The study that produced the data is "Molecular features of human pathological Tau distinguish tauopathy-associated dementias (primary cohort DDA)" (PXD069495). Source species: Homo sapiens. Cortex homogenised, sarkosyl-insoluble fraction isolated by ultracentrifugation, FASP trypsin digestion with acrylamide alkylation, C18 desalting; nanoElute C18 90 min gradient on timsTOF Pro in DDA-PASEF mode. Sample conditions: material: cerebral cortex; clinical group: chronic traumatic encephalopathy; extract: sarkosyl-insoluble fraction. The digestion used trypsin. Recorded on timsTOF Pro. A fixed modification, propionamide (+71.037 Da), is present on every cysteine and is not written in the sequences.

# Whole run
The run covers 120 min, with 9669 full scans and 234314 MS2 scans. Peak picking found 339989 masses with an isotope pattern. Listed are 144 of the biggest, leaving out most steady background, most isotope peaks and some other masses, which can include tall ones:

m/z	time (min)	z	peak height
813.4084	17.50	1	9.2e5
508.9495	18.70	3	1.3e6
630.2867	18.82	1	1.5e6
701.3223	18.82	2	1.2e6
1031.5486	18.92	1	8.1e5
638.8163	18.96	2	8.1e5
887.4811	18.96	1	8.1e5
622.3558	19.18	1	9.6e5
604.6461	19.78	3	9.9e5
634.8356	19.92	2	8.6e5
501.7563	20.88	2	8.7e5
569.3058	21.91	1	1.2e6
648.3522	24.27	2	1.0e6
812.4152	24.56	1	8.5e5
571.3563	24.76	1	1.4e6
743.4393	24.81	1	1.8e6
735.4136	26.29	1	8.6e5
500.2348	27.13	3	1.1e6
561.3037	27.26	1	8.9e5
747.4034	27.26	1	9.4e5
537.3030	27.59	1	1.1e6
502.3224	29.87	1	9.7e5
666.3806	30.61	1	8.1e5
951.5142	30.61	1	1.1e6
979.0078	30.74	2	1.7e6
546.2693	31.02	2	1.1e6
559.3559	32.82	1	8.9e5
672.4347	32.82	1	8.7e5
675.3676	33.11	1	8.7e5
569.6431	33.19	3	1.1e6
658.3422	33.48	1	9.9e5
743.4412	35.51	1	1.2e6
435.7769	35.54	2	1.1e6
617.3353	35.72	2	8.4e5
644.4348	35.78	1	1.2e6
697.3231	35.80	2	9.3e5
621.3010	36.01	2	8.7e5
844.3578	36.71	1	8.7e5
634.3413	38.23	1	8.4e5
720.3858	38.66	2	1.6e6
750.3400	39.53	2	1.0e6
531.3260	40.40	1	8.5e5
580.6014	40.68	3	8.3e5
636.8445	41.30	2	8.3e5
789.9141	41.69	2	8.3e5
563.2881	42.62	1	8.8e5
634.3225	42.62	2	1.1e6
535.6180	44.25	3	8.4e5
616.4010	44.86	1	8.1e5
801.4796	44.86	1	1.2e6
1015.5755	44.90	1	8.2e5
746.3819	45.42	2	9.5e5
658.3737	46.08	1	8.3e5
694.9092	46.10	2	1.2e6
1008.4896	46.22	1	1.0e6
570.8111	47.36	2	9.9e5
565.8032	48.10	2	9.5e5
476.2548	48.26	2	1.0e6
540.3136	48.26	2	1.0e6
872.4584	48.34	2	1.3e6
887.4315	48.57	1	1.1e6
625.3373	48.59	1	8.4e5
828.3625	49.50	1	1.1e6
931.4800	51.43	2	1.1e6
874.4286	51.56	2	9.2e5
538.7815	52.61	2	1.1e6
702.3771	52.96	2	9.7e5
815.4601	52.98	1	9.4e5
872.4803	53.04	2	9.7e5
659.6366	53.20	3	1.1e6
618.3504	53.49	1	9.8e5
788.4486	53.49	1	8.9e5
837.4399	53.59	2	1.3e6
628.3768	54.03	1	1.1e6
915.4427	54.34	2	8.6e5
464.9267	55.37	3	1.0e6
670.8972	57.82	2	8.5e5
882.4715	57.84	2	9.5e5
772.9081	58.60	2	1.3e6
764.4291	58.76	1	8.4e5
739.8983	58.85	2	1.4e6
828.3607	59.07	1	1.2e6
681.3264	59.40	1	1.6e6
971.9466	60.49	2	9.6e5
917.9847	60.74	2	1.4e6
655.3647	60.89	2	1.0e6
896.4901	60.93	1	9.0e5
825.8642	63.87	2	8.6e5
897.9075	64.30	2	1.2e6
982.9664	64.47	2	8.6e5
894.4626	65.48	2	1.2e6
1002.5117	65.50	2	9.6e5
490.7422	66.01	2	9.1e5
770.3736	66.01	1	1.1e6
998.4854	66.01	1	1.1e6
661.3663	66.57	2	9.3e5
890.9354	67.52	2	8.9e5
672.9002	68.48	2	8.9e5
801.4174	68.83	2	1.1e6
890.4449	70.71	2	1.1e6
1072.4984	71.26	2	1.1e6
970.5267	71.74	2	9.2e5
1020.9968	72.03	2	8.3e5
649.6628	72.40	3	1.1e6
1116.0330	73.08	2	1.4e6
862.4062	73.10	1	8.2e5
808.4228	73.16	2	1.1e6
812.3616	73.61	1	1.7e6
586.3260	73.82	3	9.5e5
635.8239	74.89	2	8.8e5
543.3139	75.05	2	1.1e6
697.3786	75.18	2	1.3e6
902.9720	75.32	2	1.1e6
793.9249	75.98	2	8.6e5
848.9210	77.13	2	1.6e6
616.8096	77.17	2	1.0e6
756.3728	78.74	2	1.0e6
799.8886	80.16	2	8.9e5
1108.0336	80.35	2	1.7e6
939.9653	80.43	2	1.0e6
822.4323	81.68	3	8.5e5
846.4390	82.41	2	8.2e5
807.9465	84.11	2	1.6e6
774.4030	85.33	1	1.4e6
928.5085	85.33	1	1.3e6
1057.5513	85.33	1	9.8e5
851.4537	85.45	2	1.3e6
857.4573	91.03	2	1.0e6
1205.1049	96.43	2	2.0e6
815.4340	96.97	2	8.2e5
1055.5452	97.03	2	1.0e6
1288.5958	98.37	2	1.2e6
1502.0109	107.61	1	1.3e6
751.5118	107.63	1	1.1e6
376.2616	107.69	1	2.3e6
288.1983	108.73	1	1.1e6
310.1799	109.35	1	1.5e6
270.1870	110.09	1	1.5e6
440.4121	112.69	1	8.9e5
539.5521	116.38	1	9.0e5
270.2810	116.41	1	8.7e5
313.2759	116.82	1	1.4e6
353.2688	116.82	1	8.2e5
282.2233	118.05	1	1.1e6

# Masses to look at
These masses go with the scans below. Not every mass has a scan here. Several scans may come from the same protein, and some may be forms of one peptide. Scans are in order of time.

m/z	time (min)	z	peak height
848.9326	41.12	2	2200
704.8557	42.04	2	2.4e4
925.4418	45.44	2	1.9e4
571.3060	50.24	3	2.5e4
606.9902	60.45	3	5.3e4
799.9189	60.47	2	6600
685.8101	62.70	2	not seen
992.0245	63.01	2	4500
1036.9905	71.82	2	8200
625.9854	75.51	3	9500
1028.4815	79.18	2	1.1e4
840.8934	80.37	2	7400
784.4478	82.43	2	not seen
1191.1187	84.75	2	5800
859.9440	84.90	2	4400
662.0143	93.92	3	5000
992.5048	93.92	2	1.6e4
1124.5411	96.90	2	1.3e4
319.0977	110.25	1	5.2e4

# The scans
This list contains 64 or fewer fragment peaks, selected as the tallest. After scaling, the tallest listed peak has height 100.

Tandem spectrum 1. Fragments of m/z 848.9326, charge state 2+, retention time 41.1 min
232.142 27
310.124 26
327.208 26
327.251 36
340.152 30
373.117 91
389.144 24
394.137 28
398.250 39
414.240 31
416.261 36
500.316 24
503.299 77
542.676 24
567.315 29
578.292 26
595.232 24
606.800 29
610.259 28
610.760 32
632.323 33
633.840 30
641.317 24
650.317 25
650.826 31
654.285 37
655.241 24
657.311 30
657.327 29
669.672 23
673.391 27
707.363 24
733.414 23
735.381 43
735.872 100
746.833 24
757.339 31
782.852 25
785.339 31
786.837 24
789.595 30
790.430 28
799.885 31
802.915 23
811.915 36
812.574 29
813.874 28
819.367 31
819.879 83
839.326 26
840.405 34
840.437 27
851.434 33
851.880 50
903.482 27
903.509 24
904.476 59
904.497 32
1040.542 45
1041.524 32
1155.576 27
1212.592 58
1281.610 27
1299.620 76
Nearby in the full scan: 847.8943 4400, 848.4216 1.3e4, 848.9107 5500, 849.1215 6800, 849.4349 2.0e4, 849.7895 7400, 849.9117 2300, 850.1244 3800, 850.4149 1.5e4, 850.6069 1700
Candidate: GAVGLSGDHSALESQIR [almost certain]
Source protein: Nesprin-1 (SYNE1, Q8NF91)
Fragment annotation: y4 at 503.30 | y12 at 1299.62 | y11 at 1212.59 | y9 at 1040.54 | y14++ at 735.38 | y3-H2O at 398.25 | y3 at 416.26 | y16-NH3++ at 811.92 | parent-NH3++ at 840.41 | y11++ at 606.80 | b8 at 657.33 | b14 at 1281.61 | y8 at 903.48 | y10 at 1155.58 | y10++ at 578.29 | y12++ at 650.32 | b14++ at 641.32

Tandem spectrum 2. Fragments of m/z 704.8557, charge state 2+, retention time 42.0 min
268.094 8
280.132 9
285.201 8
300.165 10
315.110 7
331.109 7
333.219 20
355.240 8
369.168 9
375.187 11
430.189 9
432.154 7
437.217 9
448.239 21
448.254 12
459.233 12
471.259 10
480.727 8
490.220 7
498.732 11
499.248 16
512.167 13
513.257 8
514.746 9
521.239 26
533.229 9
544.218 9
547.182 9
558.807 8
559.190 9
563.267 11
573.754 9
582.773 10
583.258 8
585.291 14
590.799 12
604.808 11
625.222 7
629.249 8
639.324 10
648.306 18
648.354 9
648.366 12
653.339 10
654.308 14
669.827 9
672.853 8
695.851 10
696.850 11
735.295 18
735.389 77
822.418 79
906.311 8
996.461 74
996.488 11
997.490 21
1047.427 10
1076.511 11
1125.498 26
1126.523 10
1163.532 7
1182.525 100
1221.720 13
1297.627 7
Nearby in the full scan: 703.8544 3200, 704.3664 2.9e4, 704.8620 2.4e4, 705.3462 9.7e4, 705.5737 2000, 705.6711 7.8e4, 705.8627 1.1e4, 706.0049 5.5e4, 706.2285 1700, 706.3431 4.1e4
Candidate: LLGECSSSIDSVK [almost certain]
Source protein: Nesprin-1 (SYNE1, Q8NF91)
Fragment annotation: y11 at 1182.53 | y8 at 822.42 | y7 at 735.39 | y9 at 996.46 | y10 at 1125.50 | y4 at 448.24 | y3 at 333.22 | y12++ at 648.31 | y9++ at 498.73 | int SSSI at 375.19 | y10++ at 563.27 | b10 at 1076.51 | y11-H2O++ at 582.77 | parent-H2O++ at 695.85 | y6 at 648.35 | y11-NH3++ at 583.26 | b11 at 1163.53 | y9-NH3++ at 490.22

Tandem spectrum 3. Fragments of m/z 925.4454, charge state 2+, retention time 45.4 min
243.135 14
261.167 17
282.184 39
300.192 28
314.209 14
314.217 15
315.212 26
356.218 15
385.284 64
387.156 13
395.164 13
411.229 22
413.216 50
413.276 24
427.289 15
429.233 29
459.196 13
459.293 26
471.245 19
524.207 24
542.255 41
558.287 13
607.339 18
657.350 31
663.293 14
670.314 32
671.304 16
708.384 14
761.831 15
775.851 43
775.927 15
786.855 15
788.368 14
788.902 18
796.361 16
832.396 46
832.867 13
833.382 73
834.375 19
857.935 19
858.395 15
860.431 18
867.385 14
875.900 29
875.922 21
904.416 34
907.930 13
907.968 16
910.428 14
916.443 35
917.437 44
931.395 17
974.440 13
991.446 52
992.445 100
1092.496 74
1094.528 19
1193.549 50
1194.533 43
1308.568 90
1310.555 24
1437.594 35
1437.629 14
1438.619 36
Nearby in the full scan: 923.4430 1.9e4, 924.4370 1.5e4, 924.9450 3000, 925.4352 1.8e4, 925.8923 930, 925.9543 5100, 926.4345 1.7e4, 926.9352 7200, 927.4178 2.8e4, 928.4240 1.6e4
Candidate: VSLLEDTTSAYQEHEK [almost certain]
Source protein: Nesprin-1 (SYNE1, Q8NF91)
Fragment annotation: y11 at 1308.57 | y9 at 1092.50 | y6 at 833.38 | a4 at 385.28 | y8 at 991.45 | y3 at 413.22 | y10 at 1193.55 | y14++ at 832.40 | y13++ at 775.85 | y4 at 542.26 | b3-H2O at 282.18 | parent-H2O++ at 916.44 | y7 at 904.42 | y5 at 670.31 | b6 at 657.35 | y15++ at 875.90 | b3 at 300.19 | int QEHE at 524.21 | b4 at 413.28 | int LLED at 471.25 | int LLE at 356.22 | y15-NH3++ at 867.39 | y12 at 1437.63 | int SLL at 314.21 | int LE at 243.14

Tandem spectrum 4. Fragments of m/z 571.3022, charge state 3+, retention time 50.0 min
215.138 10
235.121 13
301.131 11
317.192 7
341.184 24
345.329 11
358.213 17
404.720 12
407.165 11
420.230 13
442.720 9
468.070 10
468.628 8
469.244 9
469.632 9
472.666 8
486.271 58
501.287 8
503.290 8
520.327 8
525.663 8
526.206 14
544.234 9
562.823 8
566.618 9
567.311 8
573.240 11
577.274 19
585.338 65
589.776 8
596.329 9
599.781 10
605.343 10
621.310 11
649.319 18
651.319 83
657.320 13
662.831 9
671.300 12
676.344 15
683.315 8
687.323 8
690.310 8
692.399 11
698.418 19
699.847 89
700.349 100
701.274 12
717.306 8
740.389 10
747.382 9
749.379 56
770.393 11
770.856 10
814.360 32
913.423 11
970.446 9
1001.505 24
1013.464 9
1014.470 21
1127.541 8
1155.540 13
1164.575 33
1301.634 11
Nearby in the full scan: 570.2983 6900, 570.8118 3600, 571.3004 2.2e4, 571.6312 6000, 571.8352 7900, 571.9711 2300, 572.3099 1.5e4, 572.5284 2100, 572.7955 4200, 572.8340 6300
Candidate: TLVPHYCELVGANPK [almost certain]
Source protein: N-terminal kinase-like protein (SCYL1, Q96KG9)
Fragment annotation: y12++ iso1 at 700.35 | y12++ at 699.85 | y11++ at 651.32 | y6 at 585.34 | y5 at 486.27 | y13++ at 749.38 | y10 at 1164.58 | int PHYCEL at 814.36 | y9 at 1001.51 | y3-NH3 at 341.18 | b8 at 1014.47 | y7 at 698.42 | y3 at 358.21 | y5-NH3++ at 235.12 | int PHYCE at 701.27 | y11 at 1301.63 | int HY at 301.13 | b2 at 215.14 | y5-NH3 at 469.24 | b9 at 1127.54

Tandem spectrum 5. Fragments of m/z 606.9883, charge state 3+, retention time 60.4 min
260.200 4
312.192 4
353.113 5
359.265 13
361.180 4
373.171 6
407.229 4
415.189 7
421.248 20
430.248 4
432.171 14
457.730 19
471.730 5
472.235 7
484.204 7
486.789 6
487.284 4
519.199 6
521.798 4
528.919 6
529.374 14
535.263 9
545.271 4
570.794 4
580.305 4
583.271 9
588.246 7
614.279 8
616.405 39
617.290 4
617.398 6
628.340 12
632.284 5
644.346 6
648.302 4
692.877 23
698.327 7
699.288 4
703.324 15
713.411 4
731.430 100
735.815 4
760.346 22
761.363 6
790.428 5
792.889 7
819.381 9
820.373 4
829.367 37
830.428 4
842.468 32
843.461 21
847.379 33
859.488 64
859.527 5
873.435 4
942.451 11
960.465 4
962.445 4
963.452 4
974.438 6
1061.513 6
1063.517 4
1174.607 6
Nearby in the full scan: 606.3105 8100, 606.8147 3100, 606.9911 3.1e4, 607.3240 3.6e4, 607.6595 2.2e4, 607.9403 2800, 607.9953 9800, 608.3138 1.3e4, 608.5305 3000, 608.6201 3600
Candidate: MYHSLAGSLQDSGIVLK [almost certain]
Source protein: Nesprin-1 (SYNE1, Q8NF91)
Fragment annotation: y7 at 731.43 | y8 at 859.49 | y6 at 616.41 | b8-H2O at 829.37 | b8 at 847.38 | y8-NH3 at 842.47 | b7 at 760.35 | y8-H2O++ at 421.25 | b6 at 703.32 | b3 at 432.17 | y5 at 529.37 | y3 at 359.27 | b9-H2O at 942.45 | a8 at 819.38 | b5-H2O at 614.28 | b8-H2O++ at 415.19 | b4 at 519.20 | y9++ at 486.79 | int DSGI at 373.17 | b5 at 632.28 | b9-H2O++ at 471.73 | y10-NH3++ at 521.80 | y2 at 260.20 | b9 at 960.47 | y8++ at 430.25

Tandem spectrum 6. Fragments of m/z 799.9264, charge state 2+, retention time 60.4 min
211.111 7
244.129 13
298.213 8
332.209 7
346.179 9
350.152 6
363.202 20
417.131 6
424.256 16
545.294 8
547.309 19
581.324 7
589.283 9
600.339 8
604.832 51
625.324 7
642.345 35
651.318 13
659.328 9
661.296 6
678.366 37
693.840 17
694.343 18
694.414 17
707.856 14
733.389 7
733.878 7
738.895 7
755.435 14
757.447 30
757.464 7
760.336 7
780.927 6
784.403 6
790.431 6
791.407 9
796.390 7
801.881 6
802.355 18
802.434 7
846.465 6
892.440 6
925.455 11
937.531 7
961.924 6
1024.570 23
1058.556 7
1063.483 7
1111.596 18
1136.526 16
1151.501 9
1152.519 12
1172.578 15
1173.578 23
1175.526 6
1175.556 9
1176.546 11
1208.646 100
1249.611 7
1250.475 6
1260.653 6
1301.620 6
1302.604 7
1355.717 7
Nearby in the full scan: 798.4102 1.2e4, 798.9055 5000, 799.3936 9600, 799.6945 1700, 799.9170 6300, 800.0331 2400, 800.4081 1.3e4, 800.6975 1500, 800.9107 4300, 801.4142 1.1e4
Candidate: TAAFPSSSGVIYTVAK [highly likely]
Source protein: Nesprin-1 (SYNE1, Q8NF91)
Fragment annotation: y12 at 1208.65 | y12++ at 604.83 | y13++ at 678.37 | y10 at 1024.57 | y11 at 1111.60 | y6 at 694.41 | b3 at 244.13 | parent-NH3++ at 791.41 | y9 at 937.53 | y13 at 1355.72 | y5 at 581.32

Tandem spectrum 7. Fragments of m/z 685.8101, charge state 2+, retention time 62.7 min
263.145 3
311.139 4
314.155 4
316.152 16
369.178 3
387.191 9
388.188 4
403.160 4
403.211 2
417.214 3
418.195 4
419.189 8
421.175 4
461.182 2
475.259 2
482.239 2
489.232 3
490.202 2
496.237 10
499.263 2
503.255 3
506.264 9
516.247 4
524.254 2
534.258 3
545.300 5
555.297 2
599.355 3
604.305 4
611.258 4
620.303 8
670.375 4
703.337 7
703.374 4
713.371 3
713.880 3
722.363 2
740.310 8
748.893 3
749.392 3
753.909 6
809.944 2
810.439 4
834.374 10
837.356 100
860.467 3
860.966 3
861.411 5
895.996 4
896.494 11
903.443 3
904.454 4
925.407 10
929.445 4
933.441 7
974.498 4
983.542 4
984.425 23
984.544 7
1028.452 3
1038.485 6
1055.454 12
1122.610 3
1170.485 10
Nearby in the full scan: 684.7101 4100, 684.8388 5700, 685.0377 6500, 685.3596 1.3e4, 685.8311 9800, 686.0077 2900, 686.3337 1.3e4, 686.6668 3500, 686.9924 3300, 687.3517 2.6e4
Candidate: SLDAFPEDFCR [almost certain]
Source protein: N-terminal kinase-like protein (SCYL1, Q96KG9)
Fragment annotation: y6 at 837.36 | y7 at 984.43 | b3 at 316.15 | y8 at 1055.45 | y9 at 1170.49 | y3 at 496.24 | b4 at 387.19 | a5 at 506.26 | y6++ at 419.19 | y5 at 740.31 | b5-H2O at 516.25 | y4 at 611.26 | b5 at 534.26 | b4-H2O at 369.18

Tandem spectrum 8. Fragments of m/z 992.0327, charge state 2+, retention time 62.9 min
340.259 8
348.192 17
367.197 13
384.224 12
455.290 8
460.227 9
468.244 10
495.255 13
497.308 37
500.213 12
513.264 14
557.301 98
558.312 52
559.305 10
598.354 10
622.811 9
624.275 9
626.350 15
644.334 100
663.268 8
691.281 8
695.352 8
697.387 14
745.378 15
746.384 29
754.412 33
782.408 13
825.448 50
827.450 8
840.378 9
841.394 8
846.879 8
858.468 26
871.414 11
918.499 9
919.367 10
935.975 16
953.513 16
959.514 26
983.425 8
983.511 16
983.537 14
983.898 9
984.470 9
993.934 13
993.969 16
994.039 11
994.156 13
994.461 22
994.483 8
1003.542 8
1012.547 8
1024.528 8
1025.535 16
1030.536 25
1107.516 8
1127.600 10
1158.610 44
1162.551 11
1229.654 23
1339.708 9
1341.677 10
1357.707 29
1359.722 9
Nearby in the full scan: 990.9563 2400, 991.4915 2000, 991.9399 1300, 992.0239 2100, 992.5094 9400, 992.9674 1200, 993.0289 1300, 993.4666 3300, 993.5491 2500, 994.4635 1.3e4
Candidate: LQAALEQAQATLTSPEVGR [almost certain]
Source protein: Nesprin-1 (SYNE1, Q8NF91)
Fragment annotation: y6 at 644.33 | y5 at 557.30 | b8 at 825.45 | y11 at 1158.61 | b5 at 497.31 | b7 at 754.41 | y13 at 1357.71 | y8 at 858.47 | y9 at 959.51 | y10 at 1030.54 | y12 at 1229.65 | b9 at 953.51 | parent-NH3++ at 983.51 | y7 at 745.38 | b6 at 626.35 | b4-NH3 at 367.20 | b4 at 384.22 | a6 at 598.35 | b13 at 1339.71 | b10 at 1024.53 | y10-H2O at 1012.55

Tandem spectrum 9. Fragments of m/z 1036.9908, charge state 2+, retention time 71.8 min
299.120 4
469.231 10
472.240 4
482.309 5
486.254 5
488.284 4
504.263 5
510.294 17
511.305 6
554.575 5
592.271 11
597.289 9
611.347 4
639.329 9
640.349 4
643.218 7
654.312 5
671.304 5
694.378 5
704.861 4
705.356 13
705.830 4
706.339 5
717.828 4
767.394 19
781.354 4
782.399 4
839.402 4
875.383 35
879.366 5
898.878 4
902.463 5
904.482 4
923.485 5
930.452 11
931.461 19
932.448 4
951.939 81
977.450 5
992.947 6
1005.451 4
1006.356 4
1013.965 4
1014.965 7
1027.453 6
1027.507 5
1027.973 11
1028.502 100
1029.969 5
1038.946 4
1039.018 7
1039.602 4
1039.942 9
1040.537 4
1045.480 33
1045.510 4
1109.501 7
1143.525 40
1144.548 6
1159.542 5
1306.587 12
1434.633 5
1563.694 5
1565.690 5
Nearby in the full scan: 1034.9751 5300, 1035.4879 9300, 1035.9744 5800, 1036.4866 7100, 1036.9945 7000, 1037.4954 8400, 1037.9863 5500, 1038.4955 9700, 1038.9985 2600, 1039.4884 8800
Candidate: GIPELEQYDPPELADSSGR [almost certain]
Source protein: N-terminal kinase-like protein (SCYL1, Q96KG9)
Fragment annotation: y10 at 1028.50 | y17++ at 951.94 | y11 at 1143.53 | b9 at 1045.48 | y9 at 931.46 | b7 at 767.39 | b5 at 510.29 | y7 at 705.36 | y12 at 1306.59 | y6 at 592.27 | parent-H2O++ at 1027.97 | b8 at 930.45 | int PELE at 469.23 | int PELEQ at 597.29 | b6 at 639.33 | b9-H2O at 1027.45 | y14 at 1563.69 | a8 at 902.46 | y13 at 1434.63 | y13++ at 717.83

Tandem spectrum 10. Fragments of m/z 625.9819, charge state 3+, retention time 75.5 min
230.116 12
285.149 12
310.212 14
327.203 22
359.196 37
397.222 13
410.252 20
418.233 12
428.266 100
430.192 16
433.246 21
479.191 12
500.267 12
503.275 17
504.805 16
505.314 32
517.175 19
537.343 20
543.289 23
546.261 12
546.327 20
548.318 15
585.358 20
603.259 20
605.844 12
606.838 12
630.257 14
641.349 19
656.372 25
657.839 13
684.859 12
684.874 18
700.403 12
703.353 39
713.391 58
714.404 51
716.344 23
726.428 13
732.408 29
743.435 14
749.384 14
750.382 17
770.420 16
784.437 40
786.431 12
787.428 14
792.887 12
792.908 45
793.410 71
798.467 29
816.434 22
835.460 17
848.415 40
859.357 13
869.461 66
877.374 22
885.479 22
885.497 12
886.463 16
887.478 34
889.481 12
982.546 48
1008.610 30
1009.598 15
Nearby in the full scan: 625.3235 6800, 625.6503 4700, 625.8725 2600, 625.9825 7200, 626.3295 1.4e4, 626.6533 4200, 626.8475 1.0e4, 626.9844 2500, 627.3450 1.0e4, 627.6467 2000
Candidate: YQSESADLIHWLQSAK [almost certain]
Source protein: Nesprin-1 (SYNE1, Q8NF91)
Fragment annotation: y14++ iso1 at 793.41 | y7 at 869.46 | y6-H2O at 714.40 | y8 at 982.55 | y14++ at 792.91 | y15-NH3++ at 848.42 | y6 at 732.41 | b8-NH3 at 877.37 | y4 at 433.25 | y5 at 546.33 | y11++ at 641.35 | y12++ at 684.87 | y9++ at 548.32 | y13++ at 749.38 | y10++ at 605.84

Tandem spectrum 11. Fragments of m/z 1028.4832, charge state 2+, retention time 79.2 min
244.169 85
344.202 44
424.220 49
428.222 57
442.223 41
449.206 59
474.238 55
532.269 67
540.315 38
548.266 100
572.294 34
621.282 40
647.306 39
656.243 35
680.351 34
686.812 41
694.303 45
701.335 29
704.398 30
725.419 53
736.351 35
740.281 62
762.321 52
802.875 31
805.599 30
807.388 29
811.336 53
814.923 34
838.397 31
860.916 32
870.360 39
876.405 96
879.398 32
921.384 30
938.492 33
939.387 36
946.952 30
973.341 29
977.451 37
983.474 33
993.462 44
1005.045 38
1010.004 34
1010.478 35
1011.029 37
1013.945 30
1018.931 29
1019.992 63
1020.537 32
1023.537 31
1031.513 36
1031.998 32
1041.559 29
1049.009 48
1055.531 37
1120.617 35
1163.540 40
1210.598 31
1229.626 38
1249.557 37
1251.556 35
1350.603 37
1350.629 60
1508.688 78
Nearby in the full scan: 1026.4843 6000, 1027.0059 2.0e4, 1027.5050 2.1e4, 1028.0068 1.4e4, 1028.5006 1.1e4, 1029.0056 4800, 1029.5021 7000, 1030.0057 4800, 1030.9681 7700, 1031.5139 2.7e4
Candidate: LYDGVSATSTWLDDVEER [highly likely]
Source protein: Nesprin-1 (SYNE1, Q8NF91)
Fragment annotation: b5 at 548.27 | b9-H2O at 876.41 | y13 at 1508.69 | y4 at 532.27 | y11 at 1350.63 | b4 at 449.21 | y6 at 762.32 | b11-H2O at 1163.54 | y5 at 647.31 | b10-H2O at 977.45 | y10 at 1249.56 | b8 at 807.39

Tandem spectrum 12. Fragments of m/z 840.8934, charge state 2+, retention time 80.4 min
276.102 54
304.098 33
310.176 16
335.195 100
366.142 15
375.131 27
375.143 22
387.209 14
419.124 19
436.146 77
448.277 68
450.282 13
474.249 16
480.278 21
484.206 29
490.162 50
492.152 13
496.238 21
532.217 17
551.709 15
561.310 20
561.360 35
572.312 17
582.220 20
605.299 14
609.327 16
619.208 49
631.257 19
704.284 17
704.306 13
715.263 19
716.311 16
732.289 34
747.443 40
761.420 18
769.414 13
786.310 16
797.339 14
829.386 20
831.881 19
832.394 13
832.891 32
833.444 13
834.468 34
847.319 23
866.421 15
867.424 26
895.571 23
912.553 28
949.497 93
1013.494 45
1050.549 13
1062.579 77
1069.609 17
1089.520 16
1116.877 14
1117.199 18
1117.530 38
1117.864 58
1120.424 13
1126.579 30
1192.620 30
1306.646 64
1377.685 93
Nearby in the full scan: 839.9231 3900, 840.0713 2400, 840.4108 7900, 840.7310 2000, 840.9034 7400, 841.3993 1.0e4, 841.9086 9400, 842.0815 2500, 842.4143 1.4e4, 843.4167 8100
Candidate: CEADELDSWLLSTK [almost certain]
Source protein: Nesprin-1 (SYNE1, Q8NF91)
Fragment annotation: y3 at 335.20 | y12 at 1377.69 | y8 at 949.50 | y9 at 1062.58 | y4 at 448.28 | y11 at 1306.65 | a2 at 276.10 | b4 at 490.16 | b5 at 619.21 | y6 at 747.44 | y5 at 561.36 | y7 at 834.47 | b6 at 732.29 | b2 at 304.10 | b3 at 375.13 | b7 at 847.32 | parent-H2O++ at 831.88 | b9 at 1120.42 | parent-NH3++ at 832.39

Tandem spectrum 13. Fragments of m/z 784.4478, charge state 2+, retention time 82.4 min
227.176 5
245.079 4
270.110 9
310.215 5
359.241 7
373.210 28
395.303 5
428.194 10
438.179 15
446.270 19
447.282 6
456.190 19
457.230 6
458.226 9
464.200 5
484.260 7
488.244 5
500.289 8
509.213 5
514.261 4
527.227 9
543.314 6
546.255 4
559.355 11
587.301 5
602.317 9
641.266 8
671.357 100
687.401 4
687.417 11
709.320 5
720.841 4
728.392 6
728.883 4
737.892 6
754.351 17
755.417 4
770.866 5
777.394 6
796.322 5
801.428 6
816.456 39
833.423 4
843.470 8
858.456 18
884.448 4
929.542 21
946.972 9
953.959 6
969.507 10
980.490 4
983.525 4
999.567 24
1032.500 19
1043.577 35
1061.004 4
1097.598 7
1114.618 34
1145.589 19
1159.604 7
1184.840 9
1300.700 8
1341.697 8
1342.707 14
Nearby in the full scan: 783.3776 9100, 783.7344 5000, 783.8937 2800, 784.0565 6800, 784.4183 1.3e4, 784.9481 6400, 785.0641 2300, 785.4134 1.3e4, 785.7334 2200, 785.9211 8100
Candidate: ILPVLCGLTVDPEK [almost certain]
Source protein: N-terminal kinase-like protein (SCYL1, Q96KG9)
Fragment annotation: y12++ at 671.36 | y3 at 373.21 | y9 at 1032.50 | y10 at 1145.59 | y8 at 858.46 | y12 at 1341.70 | int PVLC at 484.26 | y7 at 801.43 | y5 at 587.30 | int LPV at 310.22 | b2 at 227.18 | y4 at 488.24

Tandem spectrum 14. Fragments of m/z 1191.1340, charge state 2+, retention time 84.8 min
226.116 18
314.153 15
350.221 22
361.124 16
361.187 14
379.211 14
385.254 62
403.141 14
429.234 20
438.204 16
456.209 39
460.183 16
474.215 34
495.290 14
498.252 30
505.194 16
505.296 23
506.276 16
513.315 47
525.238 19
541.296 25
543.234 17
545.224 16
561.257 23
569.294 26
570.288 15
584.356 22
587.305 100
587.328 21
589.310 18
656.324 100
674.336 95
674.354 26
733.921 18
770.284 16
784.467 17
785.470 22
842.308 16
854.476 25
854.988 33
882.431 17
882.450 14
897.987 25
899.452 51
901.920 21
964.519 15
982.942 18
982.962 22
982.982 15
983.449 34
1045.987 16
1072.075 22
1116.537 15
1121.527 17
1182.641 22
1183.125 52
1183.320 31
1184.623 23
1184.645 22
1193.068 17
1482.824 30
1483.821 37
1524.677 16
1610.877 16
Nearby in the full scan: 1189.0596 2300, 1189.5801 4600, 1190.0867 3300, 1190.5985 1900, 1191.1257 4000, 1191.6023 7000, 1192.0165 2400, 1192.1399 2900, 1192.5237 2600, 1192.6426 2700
Candidate: SADSLLSPQPSSNLSLSLAQPLR [highly likely]
Source protein: Nesprin-1 (SYNE1, Q8NF91)
Fragment annotation: b7-H2O at 656.32 | b6 at 587.31 | b7 at 674.34 | y3 at 385.25 | b9 at 899.45 | y4 at 513.32 | b5-H2O at 456.21 | y14 iso1 at 1483.82 | b5 at 474.22 | y14 at 1482.82 | b6-H2O at 569.29 | y17++ at 897.99 | y16++ at 854.48 | y5 at 584.36 | parent-NH3++ at 1182.64 | int DSLL at 429.23 | b9-NH3 at 882.43 | y7 at 784.47 | y15 at 1610.88

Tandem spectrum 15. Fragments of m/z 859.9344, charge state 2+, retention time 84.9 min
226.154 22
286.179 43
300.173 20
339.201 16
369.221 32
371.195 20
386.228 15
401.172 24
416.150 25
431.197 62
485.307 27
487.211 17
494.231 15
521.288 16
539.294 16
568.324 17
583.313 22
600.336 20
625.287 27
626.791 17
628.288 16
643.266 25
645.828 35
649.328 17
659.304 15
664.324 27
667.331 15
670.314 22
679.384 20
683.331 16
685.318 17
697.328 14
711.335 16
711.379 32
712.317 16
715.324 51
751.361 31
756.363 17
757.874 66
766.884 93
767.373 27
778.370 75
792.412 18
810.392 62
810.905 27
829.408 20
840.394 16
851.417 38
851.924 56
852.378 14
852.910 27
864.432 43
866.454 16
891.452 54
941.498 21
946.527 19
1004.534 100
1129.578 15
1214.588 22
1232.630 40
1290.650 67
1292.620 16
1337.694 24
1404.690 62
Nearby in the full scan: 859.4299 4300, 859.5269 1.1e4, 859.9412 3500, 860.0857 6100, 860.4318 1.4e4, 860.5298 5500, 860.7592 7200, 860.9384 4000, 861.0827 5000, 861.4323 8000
Candidate: VSQN(deam)GDILIEEMIEK [highly likely]
Source protein: Nesprin-1 (SYNE1, Q8NF91)
Fragment annotation: y8 at 1004.53 | y13++ at 766.88 | y6 at 778.37 | y13-H2O++ at 757.87 | y14++ at 810.39 | y12 at 1404.69 | parent-NH3++ iso1 at 851.92 | y7 at 891.45 | b7 at 715.32 | y10 at 1232.63 | parent-NH3++ at 851.42 | b9 at 941.50 | b5 at 487.21 | y5 at 649.33 | b7-H2O at 697.33

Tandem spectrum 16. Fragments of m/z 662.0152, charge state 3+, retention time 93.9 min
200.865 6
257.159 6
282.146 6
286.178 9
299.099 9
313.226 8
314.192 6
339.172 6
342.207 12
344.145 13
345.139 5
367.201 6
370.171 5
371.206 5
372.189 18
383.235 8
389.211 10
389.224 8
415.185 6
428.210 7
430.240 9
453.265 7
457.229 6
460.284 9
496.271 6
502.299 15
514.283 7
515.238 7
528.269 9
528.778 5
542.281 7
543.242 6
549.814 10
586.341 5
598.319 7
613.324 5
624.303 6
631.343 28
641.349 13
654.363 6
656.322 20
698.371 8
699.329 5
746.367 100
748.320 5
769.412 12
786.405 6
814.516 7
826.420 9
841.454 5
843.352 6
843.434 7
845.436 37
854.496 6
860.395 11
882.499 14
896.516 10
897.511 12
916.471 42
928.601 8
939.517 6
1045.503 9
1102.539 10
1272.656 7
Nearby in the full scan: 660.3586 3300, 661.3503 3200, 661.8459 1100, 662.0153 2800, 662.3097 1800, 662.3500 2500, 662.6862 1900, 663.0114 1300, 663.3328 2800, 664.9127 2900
Candidate: AILDEVAGLGEAVDELNQK [almost certain]
Source protein: Nesprin-1 (SYNE1, Q8NF91)
Fragment annotation: y6 at 746.37 | y8 at 916.47 | y7 at 845.44 | y5 at 631.34 | y3-NH3 at 372.19 | y4 at 502.30 | b9 at 882.50 | int DEV at 344.15 | b6 at 641.35 | b8 at 769.41 | y3 at 389.21 | y10 at 1102.54 | y9 at 1045.50 | b5 at 542.28 | y12 at 1272.66 | int LDEV at 457.23 | b10 at 939.52 | int DEVA at 415.19 | a9 at 854.50 | y2-H2O at 257.16 | y15++ at 786.41 | y3-H2O at 371.21 | y5-H2O at 613.32

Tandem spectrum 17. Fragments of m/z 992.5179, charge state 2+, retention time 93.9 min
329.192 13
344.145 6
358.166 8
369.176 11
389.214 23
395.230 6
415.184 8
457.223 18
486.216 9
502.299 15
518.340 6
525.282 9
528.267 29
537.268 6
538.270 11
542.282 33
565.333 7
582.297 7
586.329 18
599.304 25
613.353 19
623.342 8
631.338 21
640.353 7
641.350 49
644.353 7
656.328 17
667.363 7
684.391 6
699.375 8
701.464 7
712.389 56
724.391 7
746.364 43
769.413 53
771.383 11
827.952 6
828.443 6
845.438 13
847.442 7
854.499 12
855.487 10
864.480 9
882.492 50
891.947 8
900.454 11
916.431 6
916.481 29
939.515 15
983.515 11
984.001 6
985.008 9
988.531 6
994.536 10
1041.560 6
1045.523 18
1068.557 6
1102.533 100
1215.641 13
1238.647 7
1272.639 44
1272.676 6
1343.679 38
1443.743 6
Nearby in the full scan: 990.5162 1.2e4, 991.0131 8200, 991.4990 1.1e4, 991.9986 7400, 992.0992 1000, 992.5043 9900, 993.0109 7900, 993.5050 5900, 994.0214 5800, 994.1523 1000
The same neutral mass as scan 16, at another charge and at about the same time. Shared peaks include that scan's y4, y5, y6, y7, y8, y9, y10 and y12.
Candidate: AILDEVAGLGEAVDELNQK [almost certain]
Source protein: Nesprin-1 (SYNE1, Q8NF91)
Fragment annotation: y10 at 1102.53 | b7 at 712.39 | b8 at 769.41 | b9 at 882.49 | b6 at 641.35 | y12 at 1272.64 | y6 at 746.36 | y13 at 1343.68 | b5 at 542.28 | y8 at 916.48 | y11-H2O++ at 599.30 | y3 at 389.21 | y5 at 631.34 | a6 at 613.35 | y9 at 1045.52 | y4 at 502.30 | b10 at 939.52 | y7 at 845.44 | a9 at 854.50 | parent-H2O++ at 983.52 | y17++ at 900.45 | b9-H2O at 864.48 | y17-NH3++ at 891.95 | b6-H2O at 623.34 | int DEVA at 415.18 | b13 at 1238.65 | b11 at 1068.56 | int DEV at 344.15 | a7 at 684.39 | b4-H2O at 395.23 | parent-NH3++ at 984.00

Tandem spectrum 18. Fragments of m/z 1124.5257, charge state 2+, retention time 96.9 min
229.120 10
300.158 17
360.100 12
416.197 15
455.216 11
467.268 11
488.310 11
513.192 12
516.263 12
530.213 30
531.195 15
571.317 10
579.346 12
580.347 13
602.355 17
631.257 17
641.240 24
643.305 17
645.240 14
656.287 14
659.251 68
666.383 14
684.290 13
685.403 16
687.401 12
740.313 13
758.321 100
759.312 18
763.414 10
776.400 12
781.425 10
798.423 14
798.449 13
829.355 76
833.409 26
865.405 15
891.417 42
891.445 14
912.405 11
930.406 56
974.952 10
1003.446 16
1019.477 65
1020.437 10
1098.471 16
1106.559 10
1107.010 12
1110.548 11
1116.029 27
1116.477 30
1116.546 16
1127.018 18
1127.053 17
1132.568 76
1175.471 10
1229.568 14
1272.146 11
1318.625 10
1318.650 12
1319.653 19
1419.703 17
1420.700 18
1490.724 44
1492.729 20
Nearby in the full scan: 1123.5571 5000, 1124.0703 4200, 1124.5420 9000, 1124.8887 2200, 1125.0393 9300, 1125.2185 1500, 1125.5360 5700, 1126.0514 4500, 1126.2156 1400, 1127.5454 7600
Candidate: DIADDEVATWIQDCNDLLK [almost certain]
Source protein: Nesprin-1 (SYNE1, Q8NF91)
Fragment annotation: b7 at 758.32 | b8 at 829.36 | y9 at 1132.57 | b6 at 659.25 | y8 at 1019.48 | b9 at 930.41 | y12 at 1490.72 | y7 at 891.42 | b10 at 1116.48 | b5 at 530.21 | parent-NH3++ at 1116.03 | b6-H2O at 641.24 | y11 iso1 at 1420.70 | b3 at 300.16 | y5 at 602.36 | y11 at 1419.70 | a6 at 631.26 | b10-H2O at 1098.47 | b11 at 1229.57 | b7-H2O at 740.31 | y6 at 776.40 | y10 at 1318.65 | b9-H2O at 912.41 | y4 at 488.31 | y16++ at 974.95 | b2 at 229.12

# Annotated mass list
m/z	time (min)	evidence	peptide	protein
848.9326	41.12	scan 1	GAVGLSGDHSALESQIR	SYNE1
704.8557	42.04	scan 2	LLGECSSSIDSVK	SYNE1
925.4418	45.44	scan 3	VSLLEDTTSAYQEHEK	SYNE1
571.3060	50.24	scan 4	TLVPHYCELVGANPK	SCYL1
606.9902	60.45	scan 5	MYHSLAGSLQDSGIVLK	SYNE1
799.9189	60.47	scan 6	TAAFPSSSGVIYTVAK	SYNE1
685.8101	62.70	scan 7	SLDAFPEDFCR	SCYL1
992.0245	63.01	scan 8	LQAALEQAQATLTSPEVGR	SYNE1
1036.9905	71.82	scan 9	GIPELEQYDPPELADSSGR	SCYL1
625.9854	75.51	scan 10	YQSESADLIHWLQSAK	SYNE1
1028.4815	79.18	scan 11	LYDGVSATSTWLDDVEER	SYNE1
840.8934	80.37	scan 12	CEADELDSWLLSTK	SYNE1
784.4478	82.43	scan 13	ILPVLCGLTVDPEK	SCYL1
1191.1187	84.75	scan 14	SADSLLSPQPSSNLSLSLAQPLR	SYNE1
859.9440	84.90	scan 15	VSQN(deam)GDILIEEMIEK	SYNE1
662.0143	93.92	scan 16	AILDEVAGLGEAVDELNQK	SYNE1
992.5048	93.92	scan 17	AILDEVAGLGEAVDELNQK	SYNE1
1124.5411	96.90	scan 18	DIADDEVATWIQDCNDLLK	SYNE1
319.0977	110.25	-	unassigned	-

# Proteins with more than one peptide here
- Scans 1, 2, 3, 5, 6, 8, 10, 11, 12, 14, 15, 16, 17 and 18: 13 peptides of Nesprin-1 (SYNE1, Q8NF91). These scans cover residues 4718-4736, 4770-4785, 4817-4833, 5644-5662, 6090-6103, 6383-6400, 6800-6815, 7273-7291, 7803-7817, 8021-8036, 8244-8266, 8320-8336 and 8376-8388 of its 8797 residues.
- Scans 4, 7, 9 and 13: 4 peptides of N-terminal kinase-like protein (SCYL1, Q96KG9). These scans cover residues 177-195, 235-249, 300-310 and 507-520 of its 808 residues.